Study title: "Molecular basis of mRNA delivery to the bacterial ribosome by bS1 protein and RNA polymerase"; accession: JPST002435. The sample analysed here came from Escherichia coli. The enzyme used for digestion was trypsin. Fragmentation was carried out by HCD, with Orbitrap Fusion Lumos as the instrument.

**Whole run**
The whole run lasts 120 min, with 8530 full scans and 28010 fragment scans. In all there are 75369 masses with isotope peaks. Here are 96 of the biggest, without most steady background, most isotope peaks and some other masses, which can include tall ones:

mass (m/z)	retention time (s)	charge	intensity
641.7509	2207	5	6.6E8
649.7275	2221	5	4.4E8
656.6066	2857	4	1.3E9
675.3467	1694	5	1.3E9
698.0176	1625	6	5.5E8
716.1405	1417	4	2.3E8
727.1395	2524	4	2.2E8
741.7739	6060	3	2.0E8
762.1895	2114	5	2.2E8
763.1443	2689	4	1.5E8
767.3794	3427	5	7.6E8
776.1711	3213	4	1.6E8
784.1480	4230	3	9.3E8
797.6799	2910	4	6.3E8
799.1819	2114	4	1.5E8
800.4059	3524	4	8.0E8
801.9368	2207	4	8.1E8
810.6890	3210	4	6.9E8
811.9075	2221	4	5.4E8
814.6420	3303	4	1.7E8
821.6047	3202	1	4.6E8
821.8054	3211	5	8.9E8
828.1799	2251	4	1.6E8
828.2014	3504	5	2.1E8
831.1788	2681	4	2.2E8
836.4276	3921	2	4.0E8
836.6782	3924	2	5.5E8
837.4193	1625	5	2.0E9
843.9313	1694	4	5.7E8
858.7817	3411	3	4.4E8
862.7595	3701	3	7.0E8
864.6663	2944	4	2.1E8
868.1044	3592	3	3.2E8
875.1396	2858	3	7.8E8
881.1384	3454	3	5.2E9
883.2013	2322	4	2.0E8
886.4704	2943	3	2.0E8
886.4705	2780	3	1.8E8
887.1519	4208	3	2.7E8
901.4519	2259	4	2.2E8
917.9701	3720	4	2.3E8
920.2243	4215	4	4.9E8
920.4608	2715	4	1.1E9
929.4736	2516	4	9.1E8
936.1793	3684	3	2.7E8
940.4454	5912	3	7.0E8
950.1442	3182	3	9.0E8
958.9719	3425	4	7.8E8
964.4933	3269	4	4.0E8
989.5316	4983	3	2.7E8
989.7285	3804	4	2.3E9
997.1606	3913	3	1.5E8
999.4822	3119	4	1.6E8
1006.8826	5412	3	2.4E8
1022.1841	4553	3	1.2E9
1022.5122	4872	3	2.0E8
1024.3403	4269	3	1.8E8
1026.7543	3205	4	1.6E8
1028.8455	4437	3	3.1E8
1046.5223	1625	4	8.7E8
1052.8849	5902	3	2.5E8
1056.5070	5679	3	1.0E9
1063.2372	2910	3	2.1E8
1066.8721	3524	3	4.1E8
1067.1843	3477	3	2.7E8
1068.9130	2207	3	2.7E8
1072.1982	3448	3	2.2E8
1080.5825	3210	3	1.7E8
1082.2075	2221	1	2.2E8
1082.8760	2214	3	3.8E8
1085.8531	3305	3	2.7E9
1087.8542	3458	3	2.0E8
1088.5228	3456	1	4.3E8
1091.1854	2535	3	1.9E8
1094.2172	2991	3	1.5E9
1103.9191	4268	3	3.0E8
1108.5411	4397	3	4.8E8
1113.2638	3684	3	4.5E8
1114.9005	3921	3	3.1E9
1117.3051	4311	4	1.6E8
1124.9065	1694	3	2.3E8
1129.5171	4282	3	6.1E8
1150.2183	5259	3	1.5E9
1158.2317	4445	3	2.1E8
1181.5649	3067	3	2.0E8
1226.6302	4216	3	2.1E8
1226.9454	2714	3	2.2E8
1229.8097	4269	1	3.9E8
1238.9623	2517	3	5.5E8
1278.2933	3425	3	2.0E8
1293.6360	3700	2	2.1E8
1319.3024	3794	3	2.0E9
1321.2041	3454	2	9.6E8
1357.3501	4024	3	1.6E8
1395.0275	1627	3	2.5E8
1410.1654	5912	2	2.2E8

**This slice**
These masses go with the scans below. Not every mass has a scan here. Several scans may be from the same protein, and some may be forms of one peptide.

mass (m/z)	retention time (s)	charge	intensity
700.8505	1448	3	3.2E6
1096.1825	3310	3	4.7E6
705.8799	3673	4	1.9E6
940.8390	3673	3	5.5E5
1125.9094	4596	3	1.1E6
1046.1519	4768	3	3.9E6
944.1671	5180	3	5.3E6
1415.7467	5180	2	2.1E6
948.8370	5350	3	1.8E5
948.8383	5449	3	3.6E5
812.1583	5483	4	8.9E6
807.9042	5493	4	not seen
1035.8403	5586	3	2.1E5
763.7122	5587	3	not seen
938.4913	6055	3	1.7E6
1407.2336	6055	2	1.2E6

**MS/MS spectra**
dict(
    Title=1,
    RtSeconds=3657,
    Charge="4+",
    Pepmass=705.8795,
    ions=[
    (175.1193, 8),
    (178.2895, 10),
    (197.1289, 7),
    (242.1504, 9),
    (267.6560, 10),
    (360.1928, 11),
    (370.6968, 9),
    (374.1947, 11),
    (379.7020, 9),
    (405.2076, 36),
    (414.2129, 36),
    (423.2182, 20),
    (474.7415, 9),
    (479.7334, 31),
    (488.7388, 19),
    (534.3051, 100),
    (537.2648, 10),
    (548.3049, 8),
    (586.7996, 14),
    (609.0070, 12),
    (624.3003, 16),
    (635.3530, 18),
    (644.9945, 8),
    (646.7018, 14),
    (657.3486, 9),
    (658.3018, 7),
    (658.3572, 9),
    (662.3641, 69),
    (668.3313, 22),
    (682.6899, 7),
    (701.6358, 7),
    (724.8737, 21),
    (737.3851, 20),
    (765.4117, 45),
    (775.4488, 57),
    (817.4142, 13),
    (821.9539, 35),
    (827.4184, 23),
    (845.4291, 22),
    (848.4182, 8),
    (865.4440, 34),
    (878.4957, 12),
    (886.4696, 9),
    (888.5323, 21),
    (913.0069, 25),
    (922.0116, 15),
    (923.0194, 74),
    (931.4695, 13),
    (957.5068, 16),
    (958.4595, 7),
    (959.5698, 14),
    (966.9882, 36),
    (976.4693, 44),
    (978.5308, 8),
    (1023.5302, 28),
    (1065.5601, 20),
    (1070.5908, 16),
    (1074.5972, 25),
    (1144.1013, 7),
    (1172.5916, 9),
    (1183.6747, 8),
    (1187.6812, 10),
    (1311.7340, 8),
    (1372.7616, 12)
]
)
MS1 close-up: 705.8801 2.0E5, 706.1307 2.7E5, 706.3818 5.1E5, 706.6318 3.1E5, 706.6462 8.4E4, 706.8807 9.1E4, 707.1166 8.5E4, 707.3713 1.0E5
First choice: HHVPSVTSMPVYLGQLDALLQPYVR
Match probability: 99%
Identified fragments:
  175.1193 y1+
  534.3051 y4+
  267.6560 y4++
  662.3641 y5+
  775.4488 y6+
  888.5323 y7+
  959.5698 y8+
  1074.5972 y9+
  1187.6812 y10+
  1372.7616 y12+
  923.0194 y16++
  374.1947 b3+
  657.3486 b6+
  379.7020 b7++
  845.4291 b8+
  423.2182 b8++
  976.4693 b9+
  488.7388 b9++
  537.2648 b10++
  1172.5916 b11+
  586.7996 b11++
  668.3313 b12++
  724.8737 b13++
  817.4142 b15++
  931.4695 b17++
  966.9882 b18++
  644.9945 b18+++
  1023.5302 b19++
  682.6899 b19+++
  1144.1013 b21++
  370.6968 b7-H2O++
  827.4184 b8-H2O+
  414.2129 b8-H2O++
  958.4595 b9-H2O+
  479.7334 b9-H2O++
  865.4440 b16-NH3++
  197.1289 int(VP)
  242.1504 int(QL)
  360.1928 int(PVY)
  658.3572 int(PVYLGQ)

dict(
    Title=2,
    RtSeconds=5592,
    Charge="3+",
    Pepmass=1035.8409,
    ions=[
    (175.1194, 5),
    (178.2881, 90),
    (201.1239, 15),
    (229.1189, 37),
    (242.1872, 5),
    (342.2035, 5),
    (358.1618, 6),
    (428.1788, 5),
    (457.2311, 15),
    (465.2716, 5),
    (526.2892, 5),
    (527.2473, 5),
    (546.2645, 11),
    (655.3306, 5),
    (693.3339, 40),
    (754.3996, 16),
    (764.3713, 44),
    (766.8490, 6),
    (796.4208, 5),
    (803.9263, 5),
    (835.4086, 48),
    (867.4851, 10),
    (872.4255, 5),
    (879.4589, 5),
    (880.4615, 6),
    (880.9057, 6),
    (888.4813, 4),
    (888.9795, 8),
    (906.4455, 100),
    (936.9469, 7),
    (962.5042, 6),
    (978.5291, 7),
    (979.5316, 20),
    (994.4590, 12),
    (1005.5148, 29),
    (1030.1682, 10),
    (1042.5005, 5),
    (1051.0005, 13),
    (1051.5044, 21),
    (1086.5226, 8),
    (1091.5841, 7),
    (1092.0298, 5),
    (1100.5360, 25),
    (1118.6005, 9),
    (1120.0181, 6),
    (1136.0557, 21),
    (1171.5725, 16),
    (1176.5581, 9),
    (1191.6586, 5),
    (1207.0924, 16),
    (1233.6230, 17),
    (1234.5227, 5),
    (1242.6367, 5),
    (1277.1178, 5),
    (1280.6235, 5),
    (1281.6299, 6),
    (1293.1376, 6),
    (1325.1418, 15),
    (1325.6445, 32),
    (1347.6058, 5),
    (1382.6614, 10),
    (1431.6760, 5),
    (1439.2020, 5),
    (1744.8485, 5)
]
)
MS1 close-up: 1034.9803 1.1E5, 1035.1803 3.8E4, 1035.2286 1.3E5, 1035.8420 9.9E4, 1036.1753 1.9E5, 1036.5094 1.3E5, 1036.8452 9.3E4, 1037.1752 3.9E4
First choice: VEIDPSLLEDDKEM[+15.9949]LEDLVAAAFNDAAR
Match probability: 99%
Identified fragments:
  175.1194 y1+
  546.2645 y5+
  693.3339 y6+
  764.3713 y7+
  835.4086 y8+
  906.4455 y9+
  1005.5148 y10+
  1118.6005 y11+
  1233.6230 y12+
  1120.0181 y20++
  1176.5581 y21++
  1325.1418 y24++
  1382.6614 y25++
  1439.2020 y26++
  229.1189 b2+
  342.2035 b3+
  457.2311 b4+
  754.3996 b7+
  867.4851 b8+
  872.4255 b15++
  936.9469 b16++
  994.4590 b17++
  1051.0005 b18++
  1100.5360 b19++
  1136.0557 b20++
  1171.5725 b21++
  1207.0924 b22++
  1280.6235 b23++
  1293.1376 y24-CH4SO++
  1092.0298 b19-NH3++
  201.1239 a2+
  1030.1682 prec-NH3+++
  358.1618 int(EID)
  655.3306 int(PSLLED)
  1051.5044 b18++ isotope
  1325.6445 y24++ isotope

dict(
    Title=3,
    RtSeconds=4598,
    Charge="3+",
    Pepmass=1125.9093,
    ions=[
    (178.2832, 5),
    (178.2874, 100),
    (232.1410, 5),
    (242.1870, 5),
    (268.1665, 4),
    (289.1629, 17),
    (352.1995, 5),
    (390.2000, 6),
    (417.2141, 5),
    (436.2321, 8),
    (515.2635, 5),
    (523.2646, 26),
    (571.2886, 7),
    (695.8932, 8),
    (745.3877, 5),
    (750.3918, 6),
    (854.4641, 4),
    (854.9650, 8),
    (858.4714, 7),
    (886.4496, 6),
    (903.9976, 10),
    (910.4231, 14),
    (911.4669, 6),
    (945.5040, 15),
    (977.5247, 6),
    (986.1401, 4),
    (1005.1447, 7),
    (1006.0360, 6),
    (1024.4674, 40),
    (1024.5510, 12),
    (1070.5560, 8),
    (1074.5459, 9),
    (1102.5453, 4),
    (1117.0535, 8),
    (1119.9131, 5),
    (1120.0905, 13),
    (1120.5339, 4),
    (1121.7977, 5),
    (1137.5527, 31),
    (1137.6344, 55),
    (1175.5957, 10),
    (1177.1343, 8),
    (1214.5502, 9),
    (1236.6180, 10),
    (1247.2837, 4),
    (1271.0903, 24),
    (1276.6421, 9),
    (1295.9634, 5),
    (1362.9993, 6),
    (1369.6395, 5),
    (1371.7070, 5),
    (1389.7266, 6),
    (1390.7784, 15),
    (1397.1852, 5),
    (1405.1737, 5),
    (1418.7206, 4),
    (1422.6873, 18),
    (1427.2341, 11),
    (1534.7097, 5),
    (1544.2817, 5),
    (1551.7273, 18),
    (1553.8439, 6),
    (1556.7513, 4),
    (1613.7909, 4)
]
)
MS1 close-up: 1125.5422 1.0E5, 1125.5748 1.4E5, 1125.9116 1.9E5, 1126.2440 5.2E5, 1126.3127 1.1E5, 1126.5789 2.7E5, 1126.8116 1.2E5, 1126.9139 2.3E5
First choice: THLYPIGELLPGVYATVEGEVLNC[+57.0215]NISFGGR
Match probability: 99%
Identified fragments:
  232.1410 y2+
  289.1629 y3+
  436.2321 y4+
  523.2646 y5+
  750.3918 y7+
  910.4231 y8+
  1024.4674 y9+
  1137.5527 y10+
  1236.6180 y11+
  1422.6873 y13+
  1551.7273 y14+
  352.1995 b3+
  515.2635 b4+
  911.4669 b8+
  1024.5510 b9+
  1137.6344 b10+
  1390.7784 b13+
  695.8932 b13++
  1553.8439 b14+
  977.5247 b18++
  1006.0360 b19++
  1070.5560 b20++
  1120.0905 b21++
  1427.2341 b26++
  1544.2817 b28++
  1120.5339 y10-NH3+
  1534.7097 y14-NH3+
  854.4641 b16-H2O++
  903.9976 b17-H2O++
  1418.7206 b26-NH3++
  1119.9131 prec-H2O+++
  268.1665 int(PIG)
  417.2141 int(PGVY)
  854.9650 b16-H2O++ isotope

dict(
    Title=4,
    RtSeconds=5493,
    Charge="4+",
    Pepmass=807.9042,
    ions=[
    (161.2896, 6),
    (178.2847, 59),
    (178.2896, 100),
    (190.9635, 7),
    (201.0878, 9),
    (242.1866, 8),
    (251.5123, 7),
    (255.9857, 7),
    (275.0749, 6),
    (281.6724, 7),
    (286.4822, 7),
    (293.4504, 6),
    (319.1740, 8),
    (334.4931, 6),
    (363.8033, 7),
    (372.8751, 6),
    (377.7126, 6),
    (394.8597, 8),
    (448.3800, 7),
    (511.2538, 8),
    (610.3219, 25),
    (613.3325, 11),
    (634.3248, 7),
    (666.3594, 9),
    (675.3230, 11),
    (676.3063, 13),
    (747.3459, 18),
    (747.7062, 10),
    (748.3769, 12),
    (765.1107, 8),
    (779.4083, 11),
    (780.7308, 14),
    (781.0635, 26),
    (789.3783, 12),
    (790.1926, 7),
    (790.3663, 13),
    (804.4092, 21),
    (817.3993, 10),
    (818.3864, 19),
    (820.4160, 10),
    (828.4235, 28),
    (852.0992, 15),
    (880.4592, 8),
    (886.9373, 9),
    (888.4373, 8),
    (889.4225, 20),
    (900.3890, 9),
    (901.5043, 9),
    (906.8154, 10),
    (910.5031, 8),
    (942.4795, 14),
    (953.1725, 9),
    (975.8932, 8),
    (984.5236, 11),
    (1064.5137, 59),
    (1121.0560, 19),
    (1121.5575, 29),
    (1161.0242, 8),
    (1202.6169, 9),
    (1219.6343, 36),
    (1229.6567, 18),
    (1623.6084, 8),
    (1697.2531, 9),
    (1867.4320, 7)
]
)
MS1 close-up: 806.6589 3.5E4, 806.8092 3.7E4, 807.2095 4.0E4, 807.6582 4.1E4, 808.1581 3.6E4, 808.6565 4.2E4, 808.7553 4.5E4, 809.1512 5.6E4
First choice: RVEIDPSLLEDDKEMLEDLVAAAFN[-17.0265]DAAR
Match probability: 35%
Identified fragments:
  676.3063 y6+
  747.3459 y7+
  818.3864 y8+
  889.4225 y9+
  613.3325 b5+
  910.5031 b8+
  820.4160 b14++
  942.4795 b16++
  1064.5137 b18++
  1121.0560 b19++
  747.7062 b19+++
  780.7308 b20+++
  804.4092 b21+++
  779.4083 b7-H2O+
  781.0635 b20+++ isotope
  1121.5575 b19++ isotope

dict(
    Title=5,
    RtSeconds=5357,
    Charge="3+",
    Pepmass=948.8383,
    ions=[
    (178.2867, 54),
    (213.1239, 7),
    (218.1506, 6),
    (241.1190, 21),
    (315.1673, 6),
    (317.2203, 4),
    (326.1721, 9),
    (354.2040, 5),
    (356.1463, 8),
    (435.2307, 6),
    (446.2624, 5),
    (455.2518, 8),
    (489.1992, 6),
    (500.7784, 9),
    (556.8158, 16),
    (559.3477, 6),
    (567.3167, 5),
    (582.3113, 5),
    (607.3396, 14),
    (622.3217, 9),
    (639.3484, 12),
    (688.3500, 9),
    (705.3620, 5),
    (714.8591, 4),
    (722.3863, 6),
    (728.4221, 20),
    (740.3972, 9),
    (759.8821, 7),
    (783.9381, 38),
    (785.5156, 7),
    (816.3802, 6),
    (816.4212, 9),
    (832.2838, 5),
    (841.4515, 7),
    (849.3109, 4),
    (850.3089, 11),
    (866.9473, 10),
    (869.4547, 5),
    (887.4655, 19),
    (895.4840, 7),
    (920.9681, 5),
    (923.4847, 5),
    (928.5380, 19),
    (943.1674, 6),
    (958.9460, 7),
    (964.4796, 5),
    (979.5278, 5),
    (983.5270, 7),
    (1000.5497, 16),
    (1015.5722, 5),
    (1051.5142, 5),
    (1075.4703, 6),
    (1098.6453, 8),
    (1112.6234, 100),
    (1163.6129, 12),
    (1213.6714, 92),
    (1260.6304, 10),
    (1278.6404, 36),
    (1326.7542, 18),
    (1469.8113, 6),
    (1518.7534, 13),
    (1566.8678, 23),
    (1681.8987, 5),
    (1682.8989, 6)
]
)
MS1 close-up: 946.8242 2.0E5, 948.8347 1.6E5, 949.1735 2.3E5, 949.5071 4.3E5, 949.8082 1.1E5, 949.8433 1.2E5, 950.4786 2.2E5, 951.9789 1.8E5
First choice: QVSPNLTFIYDPE[+14.0157]ITPDDLLLEVAK
Match probability: 90%
Identified fragments:
  218.1506 y2+
  317.2203 y3+
  446.2624 y4+
  559.3477 y5+
  785.5156 y7+
  1015.5722 y9+
  1112.6234 y10+
  556.8158 y10++
  1213.6714 y11+
  607.3396 y11++
  1326.7542 y12+
  1469.8113 y13+
  1566.8678 y14+
  783.9381 y14++
  1681.8987 y15+
  841.4515 y15++
  979.5278 y17++
  315.1673 b3+
  639.3484 b6+
  740.3972 b7+
  887.4655 b8+
  1000.5497 b9+
  1163.6129 b10+
  1278.6404 b11+
  1518.7534 b13+
  622.3217 b6-NH3+
  722.3863 b7-H2O+
  869.4547 b8-H2O+
  983.5270 b9-NH3+
  1260.6304 b11-H2O+
  943.1674 prec-NH3+++
  213.1239 int(PE[+14.0157]-CO)
  241.1190 int(PE[+14.0157])
  354.2040 int(PE[+14.0157]I)
  356.1463 int(DPE[+14.0157])
  455.2518 int(PE[+14.0157]IT)
  1682.8989 y15+ isotope

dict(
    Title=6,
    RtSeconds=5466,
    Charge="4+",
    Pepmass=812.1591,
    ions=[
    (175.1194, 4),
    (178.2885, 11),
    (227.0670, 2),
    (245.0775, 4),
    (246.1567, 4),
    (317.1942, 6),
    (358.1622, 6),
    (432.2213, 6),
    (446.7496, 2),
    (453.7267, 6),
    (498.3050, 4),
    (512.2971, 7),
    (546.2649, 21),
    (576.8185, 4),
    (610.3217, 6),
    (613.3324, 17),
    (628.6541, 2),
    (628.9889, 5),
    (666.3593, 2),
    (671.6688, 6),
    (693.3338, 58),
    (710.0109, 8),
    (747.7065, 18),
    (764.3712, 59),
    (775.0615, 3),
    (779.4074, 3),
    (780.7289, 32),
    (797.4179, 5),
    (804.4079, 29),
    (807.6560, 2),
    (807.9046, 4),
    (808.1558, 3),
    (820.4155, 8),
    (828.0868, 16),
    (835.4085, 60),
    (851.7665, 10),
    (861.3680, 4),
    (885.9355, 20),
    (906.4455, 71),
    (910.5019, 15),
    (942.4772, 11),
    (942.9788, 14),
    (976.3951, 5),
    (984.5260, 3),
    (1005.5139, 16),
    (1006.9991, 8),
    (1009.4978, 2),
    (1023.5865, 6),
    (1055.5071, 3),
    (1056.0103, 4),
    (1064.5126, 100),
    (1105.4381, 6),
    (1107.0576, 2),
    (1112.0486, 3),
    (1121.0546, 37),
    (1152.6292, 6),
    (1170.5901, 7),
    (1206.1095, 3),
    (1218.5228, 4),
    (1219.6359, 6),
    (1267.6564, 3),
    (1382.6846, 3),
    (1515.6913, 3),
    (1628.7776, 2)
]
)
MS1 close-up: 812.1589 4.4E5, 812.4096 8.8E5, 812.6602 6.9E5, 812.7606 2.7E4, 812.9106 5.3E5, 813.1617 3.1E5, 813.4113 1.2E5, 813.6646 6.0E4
Compared with scan 2, the neutral mass is about 140.11 Da heavier. Shared peaks include scan 2's y1+, y5+, y6+, y7+, y8+, y9+ and y10+. Moved by the same mass, divided by the ion's charge: scan 2's b15++ to 942.4772 (b16++ here), b16++ to 1006.9991 (b17++ here), b17++ to 1064.5126 (b18++ here), b18++ to 1121.0546 (b19++ here), b19++ to 1170.5901 (b20++ here).
First choice: RVEIDPSLLEDDKEMLEDLVAAAFNDAAR
Match probability: 99%
Identified fragments:
  175.1194 y1+
  246.1567 y2+
  317.1942 y3+
  432.2213 y4+
  546.2649 y5+
  693.3338 y6+
  764.3712 y7+
  835.4085 y8+
  906.4455 y9+
  453.7267 y9++
  1005.5139 y10+
  498.3050 b4+
  613.3324 b5+
  797.4179 b7+
  910.5019 b8+
  1023.5865 b9+
  512.2971 b9++
  1152.6292 b10+
  576.8185 b10++
  1267.6564 b11+
  1382.6846 b12+
  820.4155 b14++
  885.9355 b15++
  942.4772 b16++
  628.6541 b16+++
  1006.9991 b17++
  671.6688 b17+++
  1064.5126 b18++
  710.0109 b18+++
  1121.0546 b19++
  747.7065 b19+++
  1170.5901 b20++
  780.7289 b20+++
  1206.1095 b21++
  804.4079 b21+++
  828.0868 b22+++
  851.7665 b23+++
  779.4074 b7-H2O+
  446.7496 b8-H2O++
  1055.5071 b18-H2O++
  1112.0486 b19-H2O++
  807.6560 prec-H2O++++
  807.9046 prec-NH3++++
  227.0670 int(ED-H2O)
  245.0775 int(ED)
  358.1622 int(EID)
  808.1558 prec-NH3++++ isotope
  942.9788 b16++ isotope
  1056.0103 b18-H2O++ isotope

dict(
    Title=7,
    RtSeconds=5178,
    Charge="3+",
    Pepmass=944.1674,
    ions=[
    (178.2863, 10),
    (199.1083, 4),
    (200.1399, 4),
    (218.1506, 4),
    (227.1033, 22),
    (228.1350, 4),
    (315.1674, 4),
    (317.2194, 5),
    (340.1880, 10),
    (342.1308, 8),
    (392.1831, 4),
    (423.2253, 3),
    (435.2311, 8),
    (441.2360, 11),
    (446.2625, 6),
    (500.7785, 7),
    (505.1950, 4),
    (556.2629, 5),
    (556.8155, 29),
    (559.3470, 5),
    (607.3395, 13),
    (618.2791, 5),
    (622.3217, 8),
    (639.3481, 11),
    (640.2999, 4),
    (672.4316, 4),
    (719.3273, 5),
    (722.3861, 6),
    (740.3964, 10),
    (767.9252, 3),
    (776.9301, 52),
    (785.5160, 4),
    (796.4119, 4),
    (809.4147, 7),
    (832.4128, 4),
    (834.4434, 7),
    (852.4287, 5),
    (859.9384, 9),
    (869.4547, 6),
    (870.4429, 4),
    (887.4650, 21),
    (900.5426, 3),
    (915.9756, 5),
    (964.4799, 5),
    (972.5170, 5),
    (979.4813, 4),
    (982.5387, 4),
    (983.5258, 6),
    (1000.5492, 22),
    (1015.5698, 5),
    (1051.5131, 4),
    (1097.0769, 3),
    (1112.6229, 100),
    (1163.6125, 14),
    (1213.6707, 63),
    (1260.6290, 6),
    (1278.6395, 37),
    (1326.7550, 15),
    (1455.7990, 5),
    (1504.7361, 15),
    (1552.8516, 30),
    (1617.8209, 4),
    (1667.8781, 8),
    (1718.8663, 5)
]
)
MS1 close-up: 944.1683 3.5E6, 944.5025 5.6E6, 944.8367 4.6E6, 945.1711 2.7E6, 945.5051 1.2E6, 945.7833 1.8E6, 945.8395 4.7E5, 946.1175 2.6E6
Relative to scan 5, the neutral mass is about 14.01 Da lighter. The peaks in common include that scan's y5+, y7+, y9+, y10+, y10++, y11+, y11++ and y12+. Shifted by that mass, divided by the ion's charge: that scan's b13+ to 1504.7361, y13+ to 1455.7990, y14+ to 1552.8516, y14++ to 776.9301, y15+ to 1667.8781.
First choice: QVSPNLTFIYDPEITPDDLLLEVAK
Match probability: 99%
Identified fragments:
  218.1506 y2+
  317.2194 y3+
  446.2625 y4+
  559.3470 y5+
  672.4316 y6+
  785.5160 y7+
  900.5426 y8+
  1015.5698 y9+
  1112.6229 y10+
  556.8155 y10++
  1213.6707 y11+
  607.3395 y11++
  1326.7550 y12+
  1455.7990 y13+
  1552.8516 y14+
  776.9301 y14++
  1667.8781 y15+
  834.4434 y15++
  915.9756 y16++
  972.5170 y17++
  228.1350 b2+
  315.1674 b3+
  639.3481 b6+
  740.3964 b7+
  887.4650 b8+
  1000.5492 b9+
  1163.6125 b10+
  1278.6395 b11+
  1504.7361 b13+
  1617.8209 b14+
  1718.8663 b15+
  767.9252 y14-H2O++
  622.3217 b6-NH3+
  722.3861 b7-H2O+
  869.4547 b8-H2O+
  870.4429 b8-NH3+
  982.5387 b9-H2O+
  983.5258 b9-NH3+
  1260.6290 b11-H2O+
  200.1399 a2+
  199.1083 int(TP)
  227.1033 int(PE)
  340.1880 int(PEI)
  342.1308 int(DPE)
  392.1831 int(IYD)
  441.2360 int(PEIT)
  505.1950 int(YDPE)

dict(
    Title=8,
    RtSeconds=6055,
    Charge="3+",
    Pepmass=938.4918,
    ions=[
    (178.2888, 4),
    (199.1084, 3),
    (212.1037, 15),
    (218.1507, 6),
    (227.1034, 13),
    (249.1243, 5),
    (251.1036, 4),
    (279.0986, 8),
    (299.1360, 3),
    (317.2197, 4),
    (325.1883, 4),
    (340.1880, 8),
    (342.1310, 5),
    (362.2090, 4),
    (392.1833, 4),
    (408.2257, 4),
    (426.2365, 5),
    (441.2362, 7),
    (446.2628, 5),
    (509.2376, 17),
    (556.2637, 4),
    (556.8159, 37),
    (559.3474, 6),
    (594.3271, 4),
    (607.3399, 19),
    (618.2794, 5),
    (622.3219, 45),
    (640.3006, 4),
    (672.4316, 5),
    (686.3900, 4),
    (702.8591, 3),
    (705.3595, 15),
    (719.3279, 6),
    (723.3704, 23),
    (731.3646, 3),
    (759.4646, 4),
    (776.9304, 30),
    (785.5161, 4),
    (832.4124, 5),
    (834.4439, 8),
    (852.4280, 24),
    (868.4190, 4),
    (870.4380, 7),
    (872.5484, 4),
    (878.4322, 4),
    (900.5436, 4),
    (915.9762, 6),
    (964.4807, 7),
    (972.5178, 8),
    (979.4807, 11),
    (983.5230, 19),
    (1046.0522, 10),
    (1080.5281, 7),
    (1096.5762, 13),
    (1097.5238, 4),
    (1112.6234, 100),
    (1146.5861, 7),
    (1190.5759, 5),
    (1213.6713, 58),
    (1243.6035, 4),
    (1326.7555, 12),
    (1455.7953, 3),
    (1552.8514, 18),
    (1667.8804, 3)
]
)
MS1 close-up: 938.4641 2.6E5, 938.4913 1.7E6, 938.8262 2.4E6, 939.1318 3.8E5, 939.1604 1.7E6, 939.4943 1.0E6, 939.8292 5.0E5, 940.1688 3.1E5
Against scan 7, the neutral mass is about 17.03 Da lighter. The peaks in common include scan 7's y12+, y13+, y14+, y14++, y15+, y15++, y16++ and y17++. Shifted by that mass: scan 7's b6+ to 622.3219, b7+ to 723.3704, b8+ to 870.4380, b9+ to 983.5230, b10+ to 1146.5861.
First choice: [-17.0265]-QVSPNLTFIYDPEITPDDLLLEVAK
Match probability: 99%
Identified fragments:
  218.1507 y2+
  317.2197 y3+
  446.2628 y4+
  559.3474 y5+
  672.4316 y6+
  785.5161 y7+
  900.5436 y8+
  1112.6234 y10+
  556.8159 y10++
  1213.6713 y11+
  607.3399 y11++
  1326.7555 y12+
  1455.7953 y13+
  1552.8514 y14+
  776.9304 y14++
  1667.8804 y15+
  834.4439 y15++
  915.9762 y16++
  972.5178 y17++
  1046.0522 y18++
  1096.5762 y19++
  509.2376 b5+
  622.3219 b6+
  723.3704 b7+
  870.4380 b8+
  983.5230 b9+
  1146.5861 b10+
  705.3595 b7-H2O+
  852.4280 b8-H2O+
  1243.6035 b11-H2O+
  594.3271 a6+
  199.1084 int(TP)
  212.1037 int(PN)
  227.1034 int(PE)
  249.1243 int(TF)
  251.1036 int(YD-CO)
  279.0986 int(YD)
  299.1360 int(SPN)
  325.1883 int(PNL)
  340.1880 int(PEI)
  342.1310 int(DPE)
  362.2090 int(LTF)
  392.1833 int(IYD)
  426.2365 int(PNLT)
  441.2362 int(PEIT)
  686.3900 int(PNLTFI)

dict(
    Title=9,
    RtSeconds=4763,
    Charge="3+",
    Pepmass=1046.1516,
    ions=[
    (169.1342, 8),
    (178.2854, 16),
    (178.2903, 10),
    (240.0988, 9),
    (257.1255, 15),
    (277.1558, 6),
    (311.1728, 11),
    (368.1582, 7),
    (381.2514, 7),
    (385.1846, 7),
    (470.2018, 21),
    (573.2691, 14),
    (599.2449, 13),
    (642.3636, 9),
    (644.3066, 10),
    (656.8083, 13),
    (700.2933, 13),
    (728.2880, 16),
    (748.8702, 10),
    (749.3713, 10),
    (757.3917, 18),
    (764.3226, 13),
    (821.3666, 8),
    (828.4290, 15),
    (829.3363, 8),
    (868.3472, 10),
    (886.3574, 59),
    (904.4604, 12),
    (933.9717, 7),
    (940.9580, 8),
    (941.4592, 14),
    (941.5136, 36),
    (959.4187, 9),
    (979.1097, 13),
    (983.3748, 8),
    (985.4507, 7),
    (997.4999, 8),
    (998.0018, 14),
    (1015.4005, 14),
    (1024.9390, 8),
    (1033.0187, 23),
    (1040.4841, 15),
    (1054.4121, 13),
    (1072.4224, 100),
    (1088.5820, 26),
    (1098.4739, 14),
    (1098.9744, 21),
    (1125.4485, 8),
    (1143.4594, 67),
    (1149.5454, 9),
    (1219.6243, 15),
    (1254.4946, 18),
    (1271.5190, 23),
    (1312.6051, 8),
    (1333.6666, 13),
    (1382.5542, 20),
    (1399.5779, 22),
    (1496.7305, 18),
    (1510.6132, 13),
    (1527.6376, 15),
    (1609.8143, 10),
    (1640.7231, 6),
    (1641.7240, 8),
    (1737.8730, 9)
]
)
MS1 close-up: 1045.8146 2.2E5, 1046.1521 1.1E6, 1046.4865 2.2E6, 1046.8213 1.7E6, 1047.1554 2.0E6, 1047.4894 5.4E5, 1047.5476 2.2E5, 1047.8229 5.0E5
First choice: IAQMC[+57.0215]LC[+57.0215]EFC[+57.0215]VDITSMKVAERTGSSDK
Match probability: 60%
Identified fragments:
  1496.7305 y14+
  748.8702 y14++
  1609.8143 y15+
  749.3713 y14++ isotope

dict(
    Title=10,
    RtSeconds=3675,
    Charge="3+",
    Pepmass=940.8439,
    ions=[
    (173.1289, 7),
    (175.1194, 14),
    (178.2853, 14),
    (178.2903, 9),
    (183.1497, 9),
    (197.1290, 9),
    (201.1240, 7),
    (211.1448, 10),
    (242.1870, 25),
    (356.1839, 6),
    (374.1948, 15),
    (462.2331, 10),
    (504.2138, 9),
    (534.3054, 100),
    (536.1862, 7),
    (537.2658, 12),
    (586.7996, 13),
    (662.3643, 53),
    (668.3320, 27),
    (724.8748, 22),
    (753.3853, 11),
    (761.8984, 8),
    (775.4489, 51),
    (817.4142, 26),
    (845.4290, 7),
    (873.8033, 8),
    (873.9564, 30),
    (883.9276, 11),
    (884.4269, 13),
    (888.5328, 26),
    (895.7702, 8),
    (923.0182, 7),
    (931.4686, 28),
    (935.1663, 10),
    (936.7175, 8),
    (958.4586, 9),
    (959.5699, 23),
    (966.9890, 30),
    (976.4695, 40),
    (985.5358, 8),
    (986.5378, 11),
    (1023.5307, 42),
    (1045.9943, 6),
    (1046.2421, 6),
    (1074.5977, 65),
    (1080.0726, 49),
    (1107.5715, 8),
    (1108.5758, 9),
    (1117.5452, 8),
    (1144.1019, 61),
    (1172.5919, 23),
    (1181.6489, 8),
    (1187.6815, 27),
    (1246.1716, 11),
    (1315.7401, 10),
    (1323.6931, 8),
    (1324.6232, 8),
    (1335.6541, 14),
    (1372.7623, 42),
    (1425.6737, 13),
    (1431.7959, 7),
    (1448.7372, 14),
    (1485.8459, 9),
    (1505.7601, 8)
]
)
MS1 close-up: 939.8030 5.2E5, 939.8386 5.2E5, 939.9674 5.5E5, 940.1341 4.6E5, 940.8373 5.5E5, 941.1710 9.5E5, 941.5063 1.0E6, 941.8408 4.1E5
Same neutral mass as scan 1, at another charge and at about the same time. Recurring here: scan 1's y5+, y6+, y7+, y8+, y9+, y10+, y12+ and y16++.
First choice: HHVPSVTSMPVYLGQLDALLQPYVR
Match probability: 90%
Identified fragments:
  175.1194 y1+
  534.3054 y4+
  662.3643 y5+
  775.4489 y6+
  888.5328 y7+
  959.5699 y8+
  1074.5977 y9+
  1187.6815 y10+
  1315.7401 y11+
  1372.7623 y12+
  1485.8459 y13+
  923.0182 y16++
  374.1948 b3+
  845.4290 b8+
  976.4695 b9+
  537.2658 b10++
  1172.5919 b11+
  586.7996 b11++
  1335.6541 b12+
  668.3320 b12++
  1448.7372 b13+
  724.8748 b13++
  1505.7601 b14+
  753.3853 b14++
  817.4142 b15++
  873.9564 b16++
  931.4686 b17++
  966.9890 b18++
  1023.5307 b19++
  1080.0726 b20++
  1144.1019 b21++
  1323.6931 b24++
  356.1839 b3-H2O+
  958.4586 b9-H2O+
  935.1663 prec-NH3+++
  173.1289 int(VT-CO)
  197.1290 int(VP)
  201.1240 int(VT)
  462.2331 int(YLGQ)

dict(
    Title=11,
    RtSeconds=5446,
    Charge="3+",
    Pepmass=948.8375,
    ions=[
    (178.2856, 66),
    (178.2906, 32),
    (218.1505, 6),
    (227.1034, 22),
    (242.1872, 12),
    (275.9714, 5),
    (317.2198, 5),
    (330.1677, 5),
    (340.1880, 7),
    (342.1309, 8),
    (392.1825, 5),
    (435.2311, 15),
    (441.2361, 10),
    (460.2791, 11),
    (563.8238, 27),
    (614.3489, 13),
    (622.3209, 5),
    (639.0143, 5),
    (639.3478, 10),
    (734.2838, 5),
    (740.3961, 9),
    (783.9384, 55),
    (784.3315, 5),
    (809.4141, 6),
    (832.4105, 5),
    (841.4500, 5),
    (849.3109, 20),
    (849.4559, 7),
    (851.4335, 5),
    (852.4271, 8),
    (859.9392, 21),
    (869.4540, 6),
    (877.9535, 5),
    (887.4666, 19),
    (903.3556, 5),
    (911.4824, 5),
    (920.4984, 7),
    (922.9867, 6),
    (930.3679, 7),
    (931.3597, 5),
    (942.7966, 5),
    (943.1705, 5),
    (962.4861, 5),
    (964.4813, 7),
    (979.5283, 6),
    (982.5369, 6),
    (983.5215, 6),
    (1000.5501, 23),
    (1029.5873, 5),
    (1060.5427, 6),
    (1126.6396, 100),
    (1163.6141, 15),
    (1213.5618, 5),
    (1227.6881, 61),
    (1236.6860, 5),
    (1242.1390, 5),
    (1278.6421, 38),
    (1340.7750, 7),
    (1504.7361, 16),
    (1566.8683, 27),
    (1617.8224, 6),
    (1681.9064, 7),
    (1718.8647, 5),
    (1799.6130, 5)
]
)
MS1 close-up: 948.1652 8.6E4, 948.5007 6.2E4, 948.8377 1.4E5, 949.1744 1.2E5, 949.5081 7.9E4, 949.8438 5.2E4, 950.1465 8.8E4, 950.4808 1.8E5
The same precursor as scan 5. A modification may sit on another residue here, which would move the fragments between the two sites. Recurring here: that scan's b11+, y2+, y3+, y14+, y14++, y15+, y15++ and y17++.
First choice: QVSPNLTFIYDPEITPDDLLLE[+14.0157]VAK
Match probability: 85%
Identified fragments:
  218.1505 y2+
  317.2198 y3+
  460.2791 y4+
  1029.5873 y9+
  1126.6396 y10+
  563.8238 y10++
  1227.6881 y11+
  614.3489 y11++
  1340.7750 y12+
  1566.8683 y14+
  783.9384 y14++
  1681.9064 y15+
  841.4500 y15++
  922.9867 y16++
  979.5283 y17++
  639.3478 b6+
  740.3961 b7+
  887.4666 b8+
  1000.5501 b9+
  1163.6141 b10+
  1278.6421 b11+
  1504.7361 b13+
  1617.8224 b14+
  1718.8647 b15+
  622.3209 b6-NH3+
  869.4540 b8-H2O+
  982.5369 b9-H2O+
  983.5215 b9-NH3+
  943.1705 prec-NH3+++
  227.1034 int(PE)
  340.1880 int(PEI)
  342.1309 int(DPE)
  392.1825 int(IYD)
  441.2361 int(PEIT)

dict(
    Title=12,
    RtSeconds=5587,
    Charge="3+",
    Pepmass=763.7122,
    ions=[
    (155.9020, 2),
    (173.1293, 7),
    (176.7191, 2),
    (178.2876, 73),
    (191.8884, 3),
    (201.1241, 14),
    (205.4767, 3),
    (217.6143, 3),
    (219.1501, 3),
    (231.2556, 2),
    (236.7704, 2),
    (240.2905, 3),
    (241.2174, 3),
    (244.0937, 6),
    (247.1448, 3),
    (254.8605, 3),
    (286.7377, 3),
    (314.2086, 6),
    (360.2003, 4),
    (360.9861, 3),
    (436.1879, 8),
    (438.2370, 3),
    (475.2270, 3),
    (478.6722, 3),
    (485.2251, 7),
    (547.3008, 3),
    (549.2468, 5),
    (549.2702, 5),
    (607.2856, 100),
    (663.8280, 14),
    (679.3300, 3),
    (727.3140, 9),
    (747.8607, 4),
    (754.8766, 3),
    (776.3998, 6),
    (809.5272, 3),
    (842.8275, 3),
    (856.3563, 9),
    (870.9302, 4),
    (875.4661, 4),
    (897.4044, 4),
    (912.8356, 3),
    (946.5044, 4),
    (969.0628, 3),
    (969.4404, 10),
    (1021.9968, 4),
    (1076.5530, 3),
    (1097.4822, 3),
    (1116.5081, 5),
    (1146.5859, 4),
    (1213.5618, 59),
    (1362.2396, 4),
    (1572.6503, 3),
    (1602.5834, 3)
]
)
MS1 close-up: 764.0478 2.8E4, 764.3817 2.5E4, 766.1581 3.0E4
First choice: FVPMFGMYGLAEAVNLLC[+57.0215]EK
Match probability: 90%
Identified fragments:
  436.1879 y3+
  549.2702 y4+
  776.3998 y6+
  875.4661 y7+
  438.2370 y7++
  946.5044 y8+
  1146.5859 y10+
  1021.9968 y18++
  247.1448 b2+
  679.3300 b6+
  219.1501 a2+

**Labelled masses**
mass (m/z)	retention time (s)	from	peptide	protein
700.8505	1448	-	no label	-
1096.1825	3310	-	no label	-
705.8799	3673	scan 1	HHVPSVTSMPVYLGQLDALLQPYVR	yjjI
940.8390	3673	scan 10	HHVPSVTSMPVYLGQLDALLQPYVR	yjjI
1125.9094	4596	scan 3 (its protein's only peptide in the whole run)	THLYPIGELLPGVYATVEGEVLNC[+57.0215]NISFGGR	recG (rests on one peptide)
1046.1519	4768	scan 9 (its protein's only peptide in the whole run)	IAQMC[+57.0215]LC[+57.0215]EFC[+57.0215]VDITSMKVAERTGSSDK (uncertain)	ynjA, if the peptide is right (rests on one peptide)
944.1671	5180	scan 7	QVSPNLTFIYDPEITPDDLLLEVAK	yjjI
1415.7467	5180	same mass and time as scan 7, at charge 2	QVSPNLTFIYDPEITPDDLLLEVAK	yjjI
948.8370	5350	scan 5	QVSPNLTFIYDPE[+14.0157]ITPDDLLLEVAK	yjjI
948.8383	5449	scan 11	QVSPNLTFIYDPEITPDDLLLE[+14.0157]VAK	yjjI
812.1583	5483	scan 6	RVEIDPSLLEDDKEMLEDLVAAAFNDAAR	ybaB
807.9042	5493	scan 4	RVEIDPSLLEDDKEMLEDLVAAAFN[-17.0265]DAAR (only a guess)	ybaB, if the peptide is right
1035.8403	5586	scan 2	VEIDPSLLEDDKEM[+15.9949]LEDLVAAAFNDAAR	ybaB
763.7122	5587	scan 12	FVPMFGMYGLAEAVNLLC[+57.0215]EK	yjjI
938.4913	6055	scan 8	[-17.0265]-QVSPNLTFIYDPEITPDDLLLEVAK	yjjI
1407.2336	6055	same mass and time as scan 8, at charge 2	[-17.0265]-QVSPNLTFIYDPEITPDDLLLEVAK	yjjI

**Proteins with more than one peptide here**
- Scans 1, 5, 7, 8, 10, 11 and 12: 3 peptides of Uncharacterized protein YjjI (yjjI, P37342). These scans cover residues 107-131, 182-206 and 313-332 of its 516 residues.
- Scans 2 and 6: 2 peptides of Nucleoid-associated protein YbaB (ybaB, P0A8B7). These scans cover residues 54-82 of its 109 residues. Scan 4 may belong here too.